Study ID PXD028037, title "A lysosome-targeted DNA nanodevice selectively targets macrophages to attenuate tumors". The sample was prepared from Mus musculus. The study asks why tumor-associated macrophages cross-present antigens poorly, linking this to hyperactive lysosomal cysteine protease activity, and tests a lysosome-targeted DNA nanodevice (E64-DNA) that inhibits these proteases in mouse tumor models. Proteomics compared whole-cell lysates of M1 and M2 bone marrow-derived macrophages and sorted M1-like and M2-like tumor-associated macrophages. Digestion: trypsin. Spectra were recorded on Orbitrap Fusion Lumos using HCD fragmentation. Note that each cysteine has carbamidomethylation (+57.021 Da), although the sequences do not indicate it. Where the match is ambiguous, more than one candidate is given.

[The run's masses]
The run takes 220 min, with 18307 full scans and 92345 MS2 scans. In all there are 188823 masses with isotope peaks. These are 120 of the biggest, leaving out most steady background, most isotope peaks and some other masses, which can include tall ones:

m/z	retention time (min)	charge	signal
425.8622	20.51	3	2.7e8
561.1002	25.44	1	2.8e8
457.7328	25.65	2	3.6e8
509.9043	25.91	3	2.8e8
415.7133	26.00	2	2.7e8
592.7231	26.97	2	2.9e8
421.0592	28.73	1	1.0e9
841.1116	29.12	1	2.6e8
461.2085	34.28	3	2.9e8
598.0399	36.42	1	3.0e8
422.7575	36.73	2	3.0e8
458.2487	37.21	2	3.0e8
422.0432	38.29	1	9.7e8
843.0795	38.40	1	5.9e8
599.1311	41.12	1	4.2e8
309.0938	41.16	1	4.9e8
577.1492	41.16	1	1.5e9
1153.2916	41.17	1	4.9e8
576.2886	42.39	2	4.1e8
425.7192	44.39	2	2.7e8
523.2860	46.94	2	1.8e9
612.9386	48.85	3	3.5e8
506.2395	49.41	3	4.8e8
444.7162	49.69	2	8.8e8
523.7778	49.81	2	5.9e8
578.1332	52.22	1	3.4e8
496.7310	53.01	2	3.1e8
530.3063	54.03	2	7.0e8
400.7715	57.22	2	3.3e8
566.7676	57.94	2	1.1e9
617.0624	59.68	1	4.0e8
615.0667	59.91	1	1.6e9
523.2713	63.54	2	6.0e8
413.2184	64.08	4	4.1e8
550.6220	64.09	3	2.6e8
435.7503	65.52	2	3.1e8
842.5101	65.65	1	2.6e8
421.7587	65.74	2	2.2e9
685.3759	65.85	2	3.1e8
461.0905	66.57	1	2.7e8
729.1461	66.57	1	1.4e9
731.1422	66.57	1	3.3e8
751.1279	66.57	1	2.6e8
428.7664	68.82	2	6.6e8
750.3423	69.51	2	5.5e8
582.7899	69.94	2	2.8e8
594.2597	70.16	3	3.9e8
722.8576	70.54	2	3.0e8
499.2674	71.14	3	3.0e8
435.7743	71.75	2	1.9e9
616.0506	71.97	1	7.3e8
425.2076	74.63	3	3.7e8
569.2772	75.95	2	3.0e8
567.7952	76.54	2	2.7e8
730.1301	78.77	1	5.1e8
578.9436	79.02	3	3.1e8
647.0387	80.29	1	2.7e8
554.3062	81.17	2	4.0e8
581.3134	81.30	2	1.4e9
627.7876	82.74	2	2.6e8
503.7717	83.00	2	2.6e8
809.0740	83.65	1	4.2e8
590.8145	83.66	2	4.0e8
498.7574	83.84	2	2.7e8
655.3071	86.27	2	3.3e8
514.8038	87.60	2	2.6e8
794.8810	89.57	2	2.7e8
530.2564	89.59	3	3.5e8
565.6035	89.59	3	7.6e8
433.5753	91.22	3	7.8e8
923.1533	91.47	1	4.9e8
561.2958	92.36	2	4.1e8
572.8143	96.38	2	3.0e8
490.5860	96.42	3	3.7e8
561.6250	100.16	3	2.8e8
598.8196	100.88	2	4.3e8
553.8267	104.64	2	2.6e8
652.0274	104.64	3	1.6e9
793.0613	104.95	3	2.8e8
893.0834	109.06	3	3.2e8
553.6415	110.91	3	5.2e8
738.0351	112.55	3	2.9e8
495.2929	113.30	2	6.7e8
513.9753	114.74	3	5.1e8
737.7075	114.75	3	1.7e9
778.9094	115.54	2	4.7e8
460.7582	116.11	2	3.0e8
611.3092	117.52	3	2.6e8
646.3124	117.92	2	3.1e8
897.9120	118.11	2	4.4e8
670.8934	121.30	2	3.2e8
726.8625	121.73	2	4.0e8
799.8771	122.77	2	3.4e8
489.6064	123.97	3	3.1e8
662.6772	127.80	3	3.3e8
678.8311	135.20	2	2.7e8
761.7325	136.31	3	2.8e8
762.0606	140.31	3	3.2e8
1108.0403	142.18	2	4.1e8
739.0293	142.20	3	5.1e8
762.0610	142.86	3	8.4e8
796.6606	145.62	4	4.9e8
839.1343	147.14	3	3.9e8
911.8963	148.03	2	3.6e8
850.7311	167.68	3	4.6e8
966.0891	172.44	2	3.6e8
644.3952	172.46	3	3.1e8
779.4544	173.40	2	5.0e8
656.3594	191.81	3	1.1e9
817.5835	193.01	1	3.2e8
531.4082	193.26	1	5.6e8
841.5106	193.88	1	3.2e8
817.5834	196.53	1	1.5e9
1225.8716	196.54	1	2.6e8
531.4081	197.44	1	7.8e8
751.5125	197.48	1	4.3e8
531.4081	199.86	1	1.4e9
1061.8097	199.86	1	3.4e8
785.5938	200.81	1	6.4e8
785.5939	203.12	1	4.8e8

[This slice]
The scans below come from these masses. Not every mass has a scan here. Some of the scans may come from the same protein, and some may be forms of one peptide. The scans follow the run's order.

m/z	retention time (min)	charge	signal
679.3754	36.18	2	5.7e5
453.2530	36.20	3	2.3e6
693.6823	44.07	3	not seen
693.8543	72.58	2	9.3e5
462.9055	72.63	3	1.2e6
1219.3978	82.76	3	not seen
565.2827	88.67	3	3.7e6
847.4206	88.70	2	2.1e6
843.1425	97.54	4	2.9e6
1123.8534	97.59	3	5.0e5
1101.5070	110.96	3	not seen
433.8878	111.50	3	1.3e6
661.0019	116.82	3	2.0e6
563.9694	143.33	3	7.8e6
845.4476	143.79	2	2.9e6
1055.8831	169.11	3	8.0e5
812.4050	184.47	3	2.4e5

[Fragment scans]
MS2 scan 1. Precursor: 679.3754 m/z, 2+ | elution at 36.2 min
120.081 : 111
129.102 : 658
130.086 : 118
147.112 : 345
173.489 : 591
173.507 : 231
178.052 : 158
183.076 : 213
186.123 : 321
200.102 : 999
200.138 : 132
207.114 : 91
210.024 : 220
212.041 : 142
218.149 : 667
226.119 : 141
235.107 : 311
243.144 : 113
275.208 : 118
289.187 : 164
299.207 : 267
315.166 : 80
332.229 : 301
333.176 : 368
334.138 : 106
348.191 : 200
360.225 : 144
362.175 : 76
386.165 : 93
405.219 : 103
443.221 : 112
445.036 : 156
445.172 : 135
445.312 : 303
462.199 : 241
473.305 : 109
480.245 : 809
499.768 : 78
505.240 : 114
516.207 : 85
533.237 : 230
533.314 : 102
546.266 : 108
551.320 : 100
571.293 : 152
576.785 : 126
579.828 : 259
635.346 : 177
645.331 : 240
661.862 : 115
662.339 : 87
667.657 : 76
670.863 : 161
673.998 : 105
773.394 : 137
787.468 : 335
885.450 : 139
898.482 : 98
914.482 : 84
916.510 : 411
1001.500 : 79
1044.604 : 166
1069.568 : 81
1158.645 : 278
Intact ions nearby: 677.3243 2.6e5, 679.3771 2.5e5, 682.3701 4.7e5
Best candidate: AQNKETNVLAAAK (99%)
Source protein: STE20-like serine/threonine-protein kinase (Slk, O54988)
Marked peaks:
- y1, 147.112
- y2, 218.149
- y3, 289.187
- y4, 360.225
- y5, 473.305
- y8, 787.468
- y9, 916.510
- y10, 1044.604
- y11, 1158.645
- y11²⁺, 579.828
- b2, 200.102
- b5, 571.293
- b8, 885.450
- b8²⁺, 443.221
- b9²⁺, 499.768
- b10, 1069.568
- y1-H2O, 129.102
- y1-NH3, 130.086
- y2-H2O, 200.138
- y12-NH3²⁺, 635.346
- b2-NH3, 183.076
- precursor-NH3²⁺, 670.863
- int. TNV, 315.166

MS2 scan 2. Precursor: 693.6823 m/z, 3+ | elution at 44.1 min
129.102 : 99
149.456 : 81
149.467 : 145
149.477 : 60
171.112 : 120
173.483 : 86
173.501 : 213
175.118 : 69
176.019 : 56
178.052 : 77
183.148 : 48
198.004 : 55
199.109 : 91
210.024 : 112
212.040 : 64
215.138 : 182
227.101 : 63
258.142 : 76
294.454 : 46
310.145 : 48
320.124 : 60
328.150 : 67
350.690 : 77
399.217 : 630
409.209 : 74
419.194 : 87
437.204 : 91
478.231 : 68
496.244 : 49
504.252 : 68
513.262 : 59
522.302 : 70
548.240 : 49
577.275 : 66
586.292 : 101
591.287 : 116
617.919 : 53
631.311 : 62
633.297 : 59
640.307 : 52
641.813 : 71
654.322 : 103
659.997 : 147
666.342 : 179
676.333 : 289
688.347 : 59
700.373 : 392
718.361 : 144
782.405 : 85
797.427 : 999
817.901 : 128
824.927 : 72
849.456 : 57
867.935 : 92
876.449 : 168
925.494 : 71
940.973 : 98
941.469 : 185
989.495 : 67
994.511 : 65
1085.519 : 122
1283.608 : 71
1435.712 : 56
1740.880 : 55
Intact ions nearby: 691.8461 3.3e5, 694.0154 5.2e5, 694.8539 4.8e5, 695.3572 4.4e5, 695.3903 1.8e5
Best candidate: TPESTKPGPVCQPPVSQNR (99%)
Source protein: Ankyrin repeat domain-containing protein 40 (Ankrd40, Q5SUE8)
Marked peaks:
- y1, 175.118
- y4, 504.252
- y6, 700.373
- y6²⁺, 350.690
- y7, 797.427
- y7²⁺, 399.217
- y8, 925.494
- y9, 1085.519
- y13, 1435.712
- y13²⁺, 718.361
- y14²⁺, 782.405
- y16²⁺, 876.449
- y17²⁺, 940.973
- y18²⁺, 989.495
- y18³⁺, 659.997
- b2, 199.109
- b3, 328.150
- b10, 994.511
- b12²⁺, 641.813
- y5-NH3, 586.292
- y16-NH3²⁺, 867.935
- b3-H2O, 310.145
- b12-NH3²⁺, 633.297
- a2, 171.112
- int. PE, 227.101
- y17²⁺+i, 941.469

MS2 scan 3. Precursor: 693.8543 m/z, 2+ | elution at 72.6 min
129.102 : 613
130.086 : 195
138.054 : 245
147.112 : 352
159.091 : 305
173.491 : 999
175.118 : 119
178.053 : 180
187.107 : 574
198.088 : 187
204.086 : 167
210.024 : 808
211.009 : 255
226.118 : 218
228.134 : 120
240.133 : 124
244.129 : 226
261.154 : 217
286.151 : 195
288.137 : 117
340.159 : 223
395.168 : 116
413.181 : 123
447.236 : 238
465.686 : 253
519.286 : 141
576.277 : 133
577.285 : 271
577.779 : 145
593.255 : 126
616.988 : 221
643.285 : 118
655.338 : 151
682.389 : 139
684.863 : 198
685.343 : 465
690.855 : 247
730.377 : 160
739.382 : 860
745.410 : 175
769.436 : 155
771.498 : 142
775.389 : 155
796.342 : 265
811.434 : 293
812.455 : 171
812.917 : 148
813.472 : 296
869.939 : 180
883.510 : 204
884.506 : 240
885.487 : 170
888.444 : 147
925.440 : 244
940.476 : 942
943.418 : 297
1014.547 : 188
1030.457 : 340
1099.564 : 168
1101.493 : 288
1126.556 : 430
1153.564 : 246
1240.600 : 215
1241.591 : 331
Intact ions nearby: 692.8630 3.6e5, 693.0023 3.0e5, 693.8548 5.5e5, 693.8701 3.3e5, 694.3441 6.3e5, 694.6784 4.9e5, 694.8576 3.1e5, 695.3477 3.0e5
Best candidate: REPVSLEEWNK (99%)
Source protein: TBC1 domain family member 15 (Tbc1d15, Q9CXF4)
Marked peaks:
- y1, 147.112
- y2, 261.154
- y3, 447.236
- y4, 576.277
- b2, 286.151
- b6, 682.389
- b7, 811.434
- b8, 940.476
- b9, 1126.556
- b10, 1240.600
- y1-H2O, 129.102
- y1-NH3, 130.086
- y2-NH3, 244.129
- precursor-NH3²⁺, 685.343
- imm W, 159.091

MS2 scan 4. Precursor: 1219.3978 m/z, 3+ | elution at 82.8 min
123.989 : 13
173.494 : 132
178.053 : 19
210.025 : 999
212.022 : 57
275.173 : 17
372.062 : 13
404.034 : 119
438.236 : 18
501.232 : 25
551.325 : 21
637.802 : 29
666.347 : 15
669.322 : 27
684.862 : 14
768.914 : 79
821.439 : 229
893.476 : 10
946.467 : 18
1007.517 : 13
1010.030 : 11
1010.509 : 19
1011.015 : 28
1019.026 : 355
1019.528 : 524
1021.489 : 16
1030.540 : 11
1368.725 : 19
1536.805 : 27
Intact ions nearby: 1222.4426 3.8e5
Best candidate: no reliable match

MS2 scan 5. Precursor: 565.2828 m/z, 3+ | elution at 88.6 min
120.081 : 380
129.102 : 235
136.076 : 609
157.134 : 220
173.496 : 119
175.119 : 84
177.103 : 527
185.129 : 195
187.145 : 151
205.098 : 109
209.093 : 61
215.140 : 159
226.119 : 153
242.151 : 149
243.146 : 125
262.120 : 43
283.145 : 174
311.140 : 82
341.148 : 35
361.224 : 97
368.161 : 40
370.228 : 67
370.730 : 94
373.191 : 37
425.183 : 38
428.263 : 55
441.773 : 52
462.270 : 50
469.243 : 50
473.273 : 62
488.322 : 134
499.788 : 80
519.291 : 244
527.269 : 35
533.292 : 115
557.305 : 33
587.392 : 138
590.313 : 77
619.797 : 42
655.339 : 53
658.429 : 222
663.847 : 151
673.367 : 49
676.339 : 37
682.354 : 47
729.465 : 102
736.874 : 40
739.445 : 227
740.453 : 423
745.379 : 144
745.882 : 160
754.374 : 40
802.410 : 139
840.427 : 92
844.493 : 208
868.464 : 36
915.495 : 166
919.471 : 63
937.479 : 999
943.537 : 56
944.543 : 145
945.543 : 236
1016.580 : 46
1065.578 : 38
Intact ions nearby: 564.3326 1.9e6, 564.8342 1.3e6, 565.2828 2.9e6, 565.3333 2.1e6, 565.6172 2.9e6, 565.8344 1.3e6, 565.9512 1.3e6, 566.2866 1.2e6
Best candidate: GFYFNKPTGYGSSIR (99%)
Source protein: Insulin-like growth factor 1 (Igf1, P05017)
Marked peaks:
- y1, 175.119
- y4, 462.270
- y5, 519.291
- y6, 682.354
- y8, 840.427
- y9, 937.479
- y9²⁺, 469.243
- y10, 1065.578
- y10²⁺, 533.292
- y11²⁺, 590.313
- y12²⁺, 663.847
- y13²⁺, 745.379
- b2, 205.098
- b3, 368.161
- y9-H2O, 919.471
- y12-NH3²⁺, 655.339
- a2, 177.103
- int. NK, 243.146
- int. FN, 262.120
- int. FY-CO, 283.145
- int. FY, 311.140
- int. YFN, 425.183
- imm F, 120.081
- imm Y, 136.076
- y13²⁺+i, 745.882

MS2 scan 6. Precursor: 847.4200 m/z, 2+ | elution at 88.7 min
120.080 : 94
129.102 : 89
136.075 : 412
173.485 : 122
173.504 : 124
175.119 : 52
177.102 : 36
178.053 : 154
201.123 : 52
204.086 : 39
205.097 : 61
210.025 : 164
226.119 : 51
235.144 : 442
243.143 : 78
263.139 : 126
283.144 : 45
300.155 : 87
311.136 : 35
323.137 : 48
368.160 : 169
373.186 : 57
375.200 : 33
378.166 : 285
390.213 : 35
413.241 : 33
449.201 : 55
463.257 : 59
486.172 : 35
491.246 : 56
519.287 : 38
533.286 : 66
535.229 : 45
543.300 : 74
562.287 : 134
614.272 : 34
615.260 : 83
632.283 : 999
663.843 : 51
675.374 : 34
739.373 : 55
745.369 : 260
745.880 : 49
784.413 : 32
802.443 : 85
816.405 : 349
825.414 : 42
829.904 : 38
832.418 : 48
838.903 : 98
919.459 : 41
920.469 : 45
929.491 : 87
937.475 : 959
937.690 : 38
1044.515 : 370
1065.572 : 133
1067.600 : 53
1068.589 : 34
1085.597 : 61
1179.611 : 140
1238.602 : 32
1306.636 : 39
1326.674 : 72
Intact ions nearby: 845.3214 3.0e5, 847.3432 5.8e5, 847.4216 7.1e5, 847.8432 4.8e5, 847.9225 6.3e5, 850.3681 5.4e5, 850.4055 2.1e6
Same neutral mass as scan 5, in a different charge state and at about the same time. Recurring here: that scan's b3, y1, y5, y9, y10, y10²⁺, y12²⁺ and y13²⁺.
Best candidate: GFYFNKPTGYGSSIR (99%)
Source protein: Insulin-like growth factor 1 (Igf1, P05017)
Marked peaks:
- y1, 175.119
- y5, 519.287
- y7, 739.373
- y9, 937.475
- y10, 1065.572
- y10²⁺, 533.286
- y11, 1179.611
- y12, 1326.674
- y12²⁺, 663.843
- y13²⁺, 745.369
- b2, 205.097
- b3, 368.160
- y9-H2O, 919.459
- a2, 177.102
- precursor-NH3²⁺, 838.903
- int. FNK, 390.213
- imm F, 120.080
- imm Y, 136.075
- y9-H2O+i, 920.469

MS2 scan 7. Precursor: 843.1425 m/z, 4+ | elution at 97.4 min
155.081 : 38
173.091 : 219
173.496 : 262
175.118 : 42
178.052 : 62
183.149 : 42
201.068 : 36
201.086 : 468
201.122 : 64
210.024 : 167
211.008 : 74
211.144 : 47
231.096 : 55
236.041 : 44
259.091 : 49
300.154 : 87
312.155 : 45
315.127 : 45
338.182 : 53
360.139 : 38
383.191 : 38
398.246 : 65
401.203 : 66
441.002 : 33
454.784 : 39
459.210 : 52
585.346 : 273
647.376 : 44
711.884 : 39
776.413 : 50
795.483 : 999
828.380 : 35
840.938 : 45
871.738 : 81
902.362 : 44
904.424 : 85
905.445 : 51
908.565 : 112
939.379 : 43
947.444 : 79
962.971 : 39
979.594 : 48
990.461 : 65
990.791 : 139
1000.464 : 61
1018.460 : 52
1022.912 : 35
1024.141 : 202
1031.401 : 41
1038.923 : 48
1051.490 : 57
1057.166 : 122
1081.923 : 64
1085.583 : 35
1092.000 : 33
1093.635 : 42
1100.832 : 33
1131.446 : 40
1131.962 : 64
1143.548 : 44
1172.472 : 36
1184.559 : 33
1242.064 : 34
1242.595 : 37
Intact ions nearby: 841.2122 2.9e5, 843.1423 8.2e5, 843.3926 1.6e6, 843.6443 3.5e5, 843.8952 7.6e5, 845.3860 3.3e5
Best candidate: AEVTEEVEDGKEEDEEEEAENALPIPANKR (99%)
Source protein: STE20-like serine/threonine-protein kinase (Slk, O54988)
Marked peaks:
- y1, 175.118
- y5, 585.346
- y7, 795.483
- y7²⁺, 398.246
- y8, 908.565
- y8²⁺, 454.784
- y9, 979.594
- y10, 1093.635
- y12²⁺, 647.376
- y13²⁺, 711.884
- y14²⁺, 776.413
- y15²⁺, 840.938
- y16²⁺, 905.445
- y17²⁺, 962.971
- y19²⁺, 1092.000
- y21²⁺, 1184.559
- y22²⁺, 1242.064
- y22³⁺, 828.380
- y24³⁺, 904.424
- y25³⁺, 947.444
- y26³⁺, 990.461
- y27³⁺, 1024.141
- y28³⁺, 1057.166
- b2, 201.086
- b3, 300.154
- b4, 401.203
- b18²⁺, 1038.923
- b4-H2O, 383.191
- a2, 173.091
- int. LP-CO, 183.149
- int. VT, 201.122
- int. LP, 211.144
- int. TE, 231.096
- int. EE, 259.091
- int. AEN, 315.127
- int. TEE, 360.139
- int. EVTE, 459.210
- y26³⁺+i, 990.791

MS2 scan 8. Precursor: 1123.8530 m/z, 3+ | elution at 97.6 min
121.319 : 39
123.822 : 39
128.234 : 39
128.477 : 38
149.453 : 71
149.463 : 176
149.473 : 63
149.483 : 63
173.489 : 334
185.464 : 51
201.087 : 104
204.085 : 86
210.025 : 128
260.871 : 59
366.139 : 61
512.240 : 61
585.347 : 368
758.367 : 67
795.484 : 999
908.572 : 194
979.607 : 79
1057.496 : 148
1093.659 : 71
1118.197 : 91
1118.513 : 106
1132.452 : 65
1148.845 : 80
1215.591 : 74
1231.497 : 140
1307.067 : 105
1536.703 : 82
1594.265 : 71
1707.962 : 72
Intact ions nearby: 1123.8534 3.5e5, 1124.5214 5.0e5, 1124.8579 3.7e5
Same neutral mass as scan 7, in a different charge state and at about the same time. Recurring here: that scan's b2, y5, y7, y8, y9 and y10.
Best candidate: AEVTEEVEDGKEEDEEEEAENALPIPANKR (60%); or something else (40%)
Source protein: STE20-like serine/threonine-protein kinase (Slk, O54988), if the peptide is right
Marked peaks:
- y5, 585.347
- y7, 795.484
- y8, 908.572
- y9, 979.607
- y10, 1093.659
- b2, 201.087
- b22²⁺, 1231.497
- b5-H2O, 512.240

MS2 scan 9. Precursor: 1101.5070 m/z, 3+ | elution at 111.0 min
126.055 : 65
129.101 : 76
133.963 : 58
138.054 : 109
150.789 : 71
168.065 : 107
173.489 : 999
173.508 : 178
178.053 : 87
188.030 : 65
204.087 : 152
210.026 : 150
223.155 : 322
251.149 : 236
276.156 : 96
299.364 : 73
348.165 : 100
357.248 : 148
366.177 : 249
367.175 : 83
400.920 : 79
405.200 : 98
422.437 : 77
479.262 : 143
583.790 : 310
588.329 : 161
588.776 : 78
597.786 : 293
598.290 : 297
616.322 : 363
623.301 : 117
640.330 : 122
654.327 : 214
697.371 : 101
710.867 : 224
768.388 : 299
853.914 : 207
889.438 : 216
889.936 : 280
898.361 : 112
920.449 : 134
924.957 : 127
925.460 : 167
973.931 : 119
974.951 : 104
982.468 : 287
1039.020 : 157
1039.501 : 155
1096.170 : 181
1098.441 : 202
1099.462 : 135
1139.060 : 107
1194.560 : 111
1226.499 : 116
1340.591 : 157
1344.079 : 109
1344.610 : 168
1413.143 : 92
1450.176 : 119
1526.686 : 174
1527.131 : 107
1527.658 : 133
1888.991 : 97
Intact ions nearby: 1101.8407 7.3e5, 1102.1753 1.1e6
Best candidate: HIDIHPENTHILDGNAADLQAECDAFEEK (99%)
Source protein: Glucosamine-6-phosphate deaminase 1 (Gnpda1, O88958)
Marked peaks:
- y2, 276.156
- y3, 405.200
- y5, 623.301
- y7, 898.361
- y9, 1098.441
- y10, 1226.499
- y24²⁺, 1344.079
- y27²⁺, 1526.686
- b2, 251.149
- b3, 366.177
- b4, 479.262
- b5, 616.322
- b10, 1194.560
- b10²⁺, 597.786
- b11²⁺, 654.327
- b12²⁺, 710.867
- b13²⁺, 768.388
- b15²⁺, 853.914
- b16²⁺, 889.438
- b17²⁺, 924.957
- b18²⁺, 982.468
- b19²⁺, 1039.020
- b24²⁺, 1340.591
- y1-H2O, 129.101
- b3-H2O, 348.165
- b9-H2O, 1039.501
- b10-H2O²⁺, 588.776
- a2, 223.155
- a5, 588.329
- b10²⁺+i, 598.290
- b16²⁺+i, 889.936
- b17²⁺+i, 925.460

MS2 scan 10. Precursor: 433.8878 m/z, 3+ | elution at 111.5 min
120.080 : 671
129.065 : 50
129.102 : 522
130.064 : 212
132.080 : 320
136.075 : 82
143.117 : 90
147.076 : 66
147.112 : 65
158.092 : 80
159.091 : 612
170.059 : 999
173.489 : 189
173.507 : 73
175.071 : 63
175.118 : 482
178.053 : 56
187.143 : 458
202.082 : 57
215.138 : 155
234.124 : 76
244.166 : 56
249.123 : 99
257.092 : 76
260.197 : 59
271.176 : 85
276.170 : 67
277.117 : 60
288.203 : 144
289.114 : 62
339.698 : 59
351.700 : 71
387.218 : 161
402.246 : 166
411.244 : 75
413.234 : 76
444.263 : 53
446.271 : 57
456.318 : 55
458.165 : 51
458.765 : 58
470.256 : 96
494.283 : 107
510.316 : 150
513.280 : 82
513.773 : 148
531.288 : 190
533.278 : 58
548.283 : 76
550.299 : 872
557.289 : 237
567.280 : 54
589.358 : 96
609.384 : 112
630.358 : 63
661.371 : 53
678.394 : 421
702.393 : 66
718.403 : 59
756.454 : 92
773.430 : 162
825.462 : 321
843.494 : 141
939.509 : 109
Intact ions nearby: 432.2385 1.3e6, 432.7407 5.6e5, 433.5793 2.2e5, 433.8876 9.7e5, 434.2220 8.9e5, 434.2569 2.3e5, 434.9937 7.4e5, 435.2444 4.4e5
Best candidate: WSSNFKDFLR (99%)
Source protein: STE20-like serine/threonine-protein kinase (Slk, O54988)
Marked peaks:
- y1, 175.118
- y2, 288.203
- y4, 550.299
- y5, 678.394
- y5²⁺, 339.698
- y6, 825.462
- y6²⁺, 413.234
- y7, 939.509
- y7²⁺, 470.256
- y8²⁺, 513.773
- y9²⁺, 557.289
- y1-NH3, 158.092
- y2-NH3, 271.176
- y5-NH3, 661.371
- y9-H2O²⁺, 548.283
- b4-NH3, 458.165
- int. SS-CO, 147.076
- int. SS, 175.071
- int. SN, 202.082
- int. FK, 276.170
- int. SSN, 289.114
- imm F, 120.080
- imm W, 159.091

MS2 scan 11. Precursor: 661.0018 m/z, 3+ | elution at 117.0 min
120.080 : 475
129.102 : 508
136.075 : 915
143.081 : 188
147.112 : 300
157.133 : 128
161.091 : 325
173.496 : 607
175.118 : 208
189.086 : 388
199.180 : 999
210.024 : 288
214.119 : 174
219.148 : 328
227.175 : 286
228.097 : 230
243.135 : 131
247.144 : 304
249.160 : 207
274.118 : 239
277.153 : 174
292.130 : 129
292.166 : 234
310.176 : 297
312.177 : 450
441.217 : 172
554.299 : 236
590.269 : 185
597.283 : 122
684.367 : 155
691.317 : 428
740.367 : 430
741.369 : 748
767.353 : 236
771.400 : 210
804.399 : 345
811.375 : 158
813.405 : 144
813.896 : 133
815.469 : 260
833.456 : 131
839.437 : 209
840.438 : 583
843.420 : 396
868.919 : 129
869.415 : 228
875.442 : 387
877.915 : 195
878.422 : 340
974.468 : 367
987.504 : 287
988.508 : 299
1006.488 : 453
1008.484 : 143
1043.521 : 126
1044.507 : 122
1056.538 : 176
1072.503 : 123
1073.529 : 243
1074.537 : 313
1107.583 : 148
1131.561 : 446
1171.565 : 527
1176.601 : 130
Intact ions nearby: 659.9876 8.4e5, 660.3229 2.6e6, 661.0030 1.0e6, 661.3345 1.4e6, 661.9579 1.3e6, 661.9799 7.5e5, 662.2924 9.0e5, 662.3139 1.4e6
Best candidate: VEVRPMMYVALTYDHR at M+1 (90%)
Source protein: Dihydrolipoyllysine-residue succinyltransferase component of 2-oxoglutarate dehydrogenase complex, mitochondrial (Dlst, Q9D2G2)
Marked peaks:
- y1, 175.118
- y2, 312.177
- y4, 590.269
- y5, 691.317
- y6, 804.399
- y7, 875.442
- b7, 843.420
- b8, 1006.488
- b10, 1176.601
- b3-H2O, 310.176
- imm Y, 136.075

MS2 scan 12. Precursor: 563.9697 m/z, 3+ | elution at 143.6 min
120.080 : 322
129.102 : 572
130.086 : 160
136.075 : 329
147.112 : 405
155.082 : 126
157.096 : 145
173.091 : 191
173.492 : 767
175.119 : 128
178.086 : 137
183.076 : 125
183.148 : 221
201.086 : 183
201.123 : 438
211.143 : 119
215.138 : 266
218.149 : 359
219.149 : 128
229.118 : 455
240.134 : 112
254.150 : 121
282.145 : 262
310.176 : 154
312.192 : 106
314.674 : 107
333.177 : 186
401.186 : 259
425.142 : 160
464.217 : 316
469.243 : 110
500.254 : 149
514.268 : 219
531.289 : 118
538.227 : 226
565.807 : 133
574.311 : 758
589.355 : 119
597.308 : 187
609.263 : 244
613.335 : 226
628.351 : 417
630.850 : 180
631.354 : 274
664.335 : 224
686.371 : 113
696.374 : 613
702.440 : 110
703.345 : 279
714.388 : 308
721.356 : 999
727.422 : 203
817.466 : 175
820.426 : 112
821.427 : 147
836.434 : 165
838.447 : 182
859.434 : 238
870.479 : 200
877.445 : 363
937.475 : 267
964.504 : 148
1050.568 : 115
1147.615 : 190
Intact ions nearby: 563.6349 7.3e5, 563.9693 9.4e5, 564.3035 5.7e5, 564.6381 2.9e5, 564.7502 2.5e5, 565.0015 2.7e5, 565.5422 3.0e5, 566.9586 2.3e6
Best candidate: VPTMALTVGVGTVMDAK (99%)
Source protein: Glucosamine-6-phosphate deaminase 1 (Gnpda1, O88958)
Marked peaks:
- y1, 147.112
- y2, 218.149
- y3, 333.177
- y4, 464.217
- y5²⁺, 282.145
- y6, 664.335
- y7, 721.356
- y8, 820.426
- y9, 877.445
- y13²⁺, 631.354
- b5, 500.254
- b6, 613.335
- b7, 714.388
- b9, 870.479
- y1-H2O, 129.102
- y1-NH3, 130.086
- y2-NH3, 201.123
- y7-H2O, 703.345
- y9-H2O, 859.434
- b7-H2O, 696.374
- int. PTMA, 401.186
- int. PTMAL, 514.268
Looks chimeric with: EAVELPLTHFELYK/3 at m/z 563.64, with b2 201.086, y2 310.176, y6 836.434, y7 937.475, y8 1050.568, y9 1147.615

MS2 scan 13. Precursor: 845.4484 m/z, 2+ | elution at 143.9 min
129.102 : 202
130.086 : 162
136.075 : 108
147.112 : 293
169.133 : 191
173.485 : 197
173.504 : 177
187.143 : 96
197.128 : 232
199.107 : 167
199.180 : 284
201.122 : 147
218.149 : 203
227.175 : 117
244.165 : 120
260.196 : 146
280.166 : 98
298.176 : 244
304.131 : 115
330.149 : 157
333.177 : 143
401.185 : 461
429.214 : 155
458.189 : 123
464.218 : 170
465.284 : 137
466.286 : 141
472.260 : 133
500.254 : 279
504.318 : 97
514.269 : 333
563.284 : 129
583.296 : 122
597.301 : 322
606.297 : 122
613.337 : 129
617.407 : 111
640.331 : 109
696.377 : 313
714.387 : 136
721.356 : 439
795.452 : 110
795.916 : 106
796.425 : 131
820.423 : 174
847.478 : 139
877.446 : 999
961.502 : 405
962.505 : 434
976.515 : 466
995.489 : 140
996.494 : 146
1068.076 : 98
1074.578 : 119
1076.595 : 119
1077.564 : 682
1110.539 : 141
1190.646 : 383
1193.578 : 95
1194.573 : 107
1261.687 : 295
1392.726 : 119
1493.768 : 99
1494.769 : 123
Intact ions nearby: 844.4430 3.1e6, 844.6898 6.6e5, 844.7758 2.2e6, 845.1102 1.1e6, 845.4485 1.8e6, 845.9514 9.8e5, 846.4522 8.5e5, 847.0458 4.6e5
Same neutral mass as scan 12, at another charge and at about the same time. The peaks in common include that scan's b7, y1, y2, y3, y4, y7, y8 and y9.
Best candidate: VPTMALTVGVGTVMDAK (99%)
Source protein: Glucosamine-6-phosphate deaminase 1 (Gnpda1, O88958)
Marked peaks:
- y1, 147.112
- y2, 218.149
- y3, 333.177
- y4, 464.218
- y5, 563.284
- y7, 721.356
- y8, 820.423
- y9, 877.446
- y10, 976.515
- y11, 1077.564
- y12, 1190.646
- y13, 1261.687
- y14, 1392.726
- y15, 1493.768
- y16²⁺, 795.916
- b2, 197.128
- b3, 298.176
- b4, 429.214
- b5, 500.254
- b6, 613.337
- b7, 714.387
- y1-H2O, 129.102
- y1-NH3, 130.086
- y2-NH3, 201.122
- b3-H2O, 280.166
- b7-H2O, 696.377
- b8-H2O, 795.452
- a2, 169.133
- a5, 472.260
- int. PT, 199.107
- int. TMA, 304.131
- int. PTM, 330.149
- int. PTMA, 401.185
- int. PTMAL, 514.269
- y15+i, 1494.769

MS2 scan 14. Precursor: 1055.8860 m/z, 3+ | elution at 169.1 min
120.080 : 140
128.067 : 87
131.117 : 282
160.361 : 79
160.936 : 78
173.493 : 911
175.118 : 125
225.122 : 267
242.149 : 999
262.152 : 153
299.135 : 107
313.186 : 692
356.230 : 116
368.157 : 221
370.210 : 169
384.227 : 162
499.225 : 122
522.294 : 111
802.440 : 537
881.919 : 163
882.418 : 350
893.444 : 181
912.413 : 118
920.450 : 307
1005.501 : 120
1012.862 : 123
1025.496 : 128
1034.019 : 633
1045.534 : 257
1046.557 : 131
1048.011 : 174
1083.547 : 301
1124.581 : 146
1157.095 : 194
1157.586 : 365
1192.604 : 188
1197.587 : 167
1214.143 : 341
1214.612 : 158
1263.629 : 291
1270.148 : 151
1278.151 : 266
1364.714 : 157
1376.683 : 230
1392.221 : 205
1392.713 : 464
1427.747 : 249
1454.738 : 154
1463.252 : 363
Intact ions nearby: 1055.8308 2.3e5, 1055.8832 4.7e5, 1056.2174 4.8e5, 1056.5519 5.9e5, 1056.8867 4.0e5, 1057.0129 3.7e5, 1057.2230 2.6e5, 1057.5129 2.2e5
Best candidate: IQAAGGIELFVGGIGPDGHIAFNEPGSSLVSR (90%)
Source protein: Glucosamine-6-phosphate deaminase 1 (Gnpda1, O88958)
Marked peaks:
- y1, 175.118
- y2, 262.152
- y8, 802.440
- y10, 1045.534
- y11, 1192.604
- y12, 1263.629
- y18²⁺, 920.450
- y20²⁺, 1005.501
- y21²⁺, 1034.019
- y22²⁺, 1083.547
- y23²⁺, 1157.095
- y25²⁺, 1278.151
- b2, 242.149
- b3, 313.186
- b4, 384.227
- y21-NH3²⁺, 1025.496
- b2-NH3, 225.122
- a4, 356.230
- imm F, 120.080

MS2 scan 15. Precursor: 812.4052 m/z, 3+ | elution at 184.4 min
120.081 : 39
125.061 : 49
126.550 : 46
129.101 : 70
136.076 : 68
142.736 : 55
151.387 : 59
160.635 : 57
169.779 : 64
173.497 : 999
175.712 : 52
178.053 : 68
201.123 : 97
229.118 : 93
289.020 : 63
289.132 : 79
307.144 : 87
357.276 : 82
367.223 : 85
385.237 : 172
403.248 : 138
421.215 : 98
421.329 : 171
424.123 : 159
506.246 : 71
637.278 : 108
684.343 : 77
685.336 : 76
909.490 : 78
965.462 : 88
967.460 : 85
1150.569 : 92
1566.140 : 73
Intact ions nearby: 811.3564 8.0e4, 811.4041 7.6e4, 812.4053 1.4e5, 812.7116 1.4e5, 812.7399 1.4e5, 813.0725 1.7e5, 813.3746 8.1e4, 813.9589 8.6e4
Best candidate: IDVEDILCKAEAISLQMAQCK (90%)
Source protein: TBC1 domain family member 15 (Tbc1d15, Q9CXF4)
Marked peaks:
- y2, 307.144
- y4, 506.246
- y5, 637.278
- y8, 965.462
- b2, 229.118
- b6, 685.336
- y1-H2O, 129.101
- y2-H2O, 289.132
- a2, 201.123

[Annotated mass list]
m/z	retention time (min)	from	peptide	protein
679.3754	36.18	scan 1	AQNKETNVLAAAK	Slk
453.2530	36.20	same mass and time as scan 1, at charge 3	AQNKETNVLAAAK	Slk
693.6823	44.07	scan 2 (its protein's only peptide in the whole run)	TPESTKPGPVCQPPVSQNR	Ankrd40 (rests on one peptide)
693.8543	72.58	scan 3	REPVSLEEWNK	Tbc1d15
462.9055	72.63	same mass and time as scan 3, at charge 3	REPVSLEEWNK	Tbc1d15
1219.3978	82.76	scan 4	unassigned	-
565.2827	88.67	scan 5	GFYFNKPTGYGSSIR	Igf1
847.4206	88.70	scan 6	GFYFNKPTGYGSSIR	Igf1
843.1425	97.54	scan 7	AEVTEEVEDGKEEDEEEEAENALPIPANKR	Slk
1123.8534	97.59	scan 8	AEVTEEVEDGKEEDEEEEAENALPIPANKR (uncertain)	Slk, if the peptide is right
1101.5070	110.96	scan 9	HIDIHPENTHILDGNAADLQAECDAFEEK	Gnpda1
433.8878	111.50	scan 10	WSSNFKDFLR	Slk
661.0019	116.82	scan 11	VEVRPMMYVALTYDHR at M+1	Dlst
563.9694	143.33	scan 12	VPTMALTVGVGTVMDAK	Gnpda1
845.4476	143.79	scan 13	VPTMALTVGVGTVMDAK	Gnpda1
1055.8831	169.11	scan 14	IQAAGGIELFVGGIGPDGHIAFNEPGSSLVSR	Gnpda1
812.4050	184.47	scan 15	IDVEDILCKAEAISLQMAQCK	Tbc1d15

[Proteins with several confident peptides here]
- Scans 1, 7 and 10: 3 peptides of STE20-like serine/threonine-protein kinase (Slk, O54988). These scans cover residues 51-63, 261-270 and 309-338 of its 1233 residues. Scan 8 may belong here too.
- Scans 3 and 15: 2 peptides of TBC1 domain family member 15 (Tbc1d15, Q9CXF4). These scans cover residues 297-307 and 581-601 of its 671 residues.
- Scans 9, 12, 13 and 14: 3 peptides of Glucosamine-6-phosphate deaminase 1 (Gnpda1, O88958). These scans cover residues 96-156 and 181-197 of its 289 residues.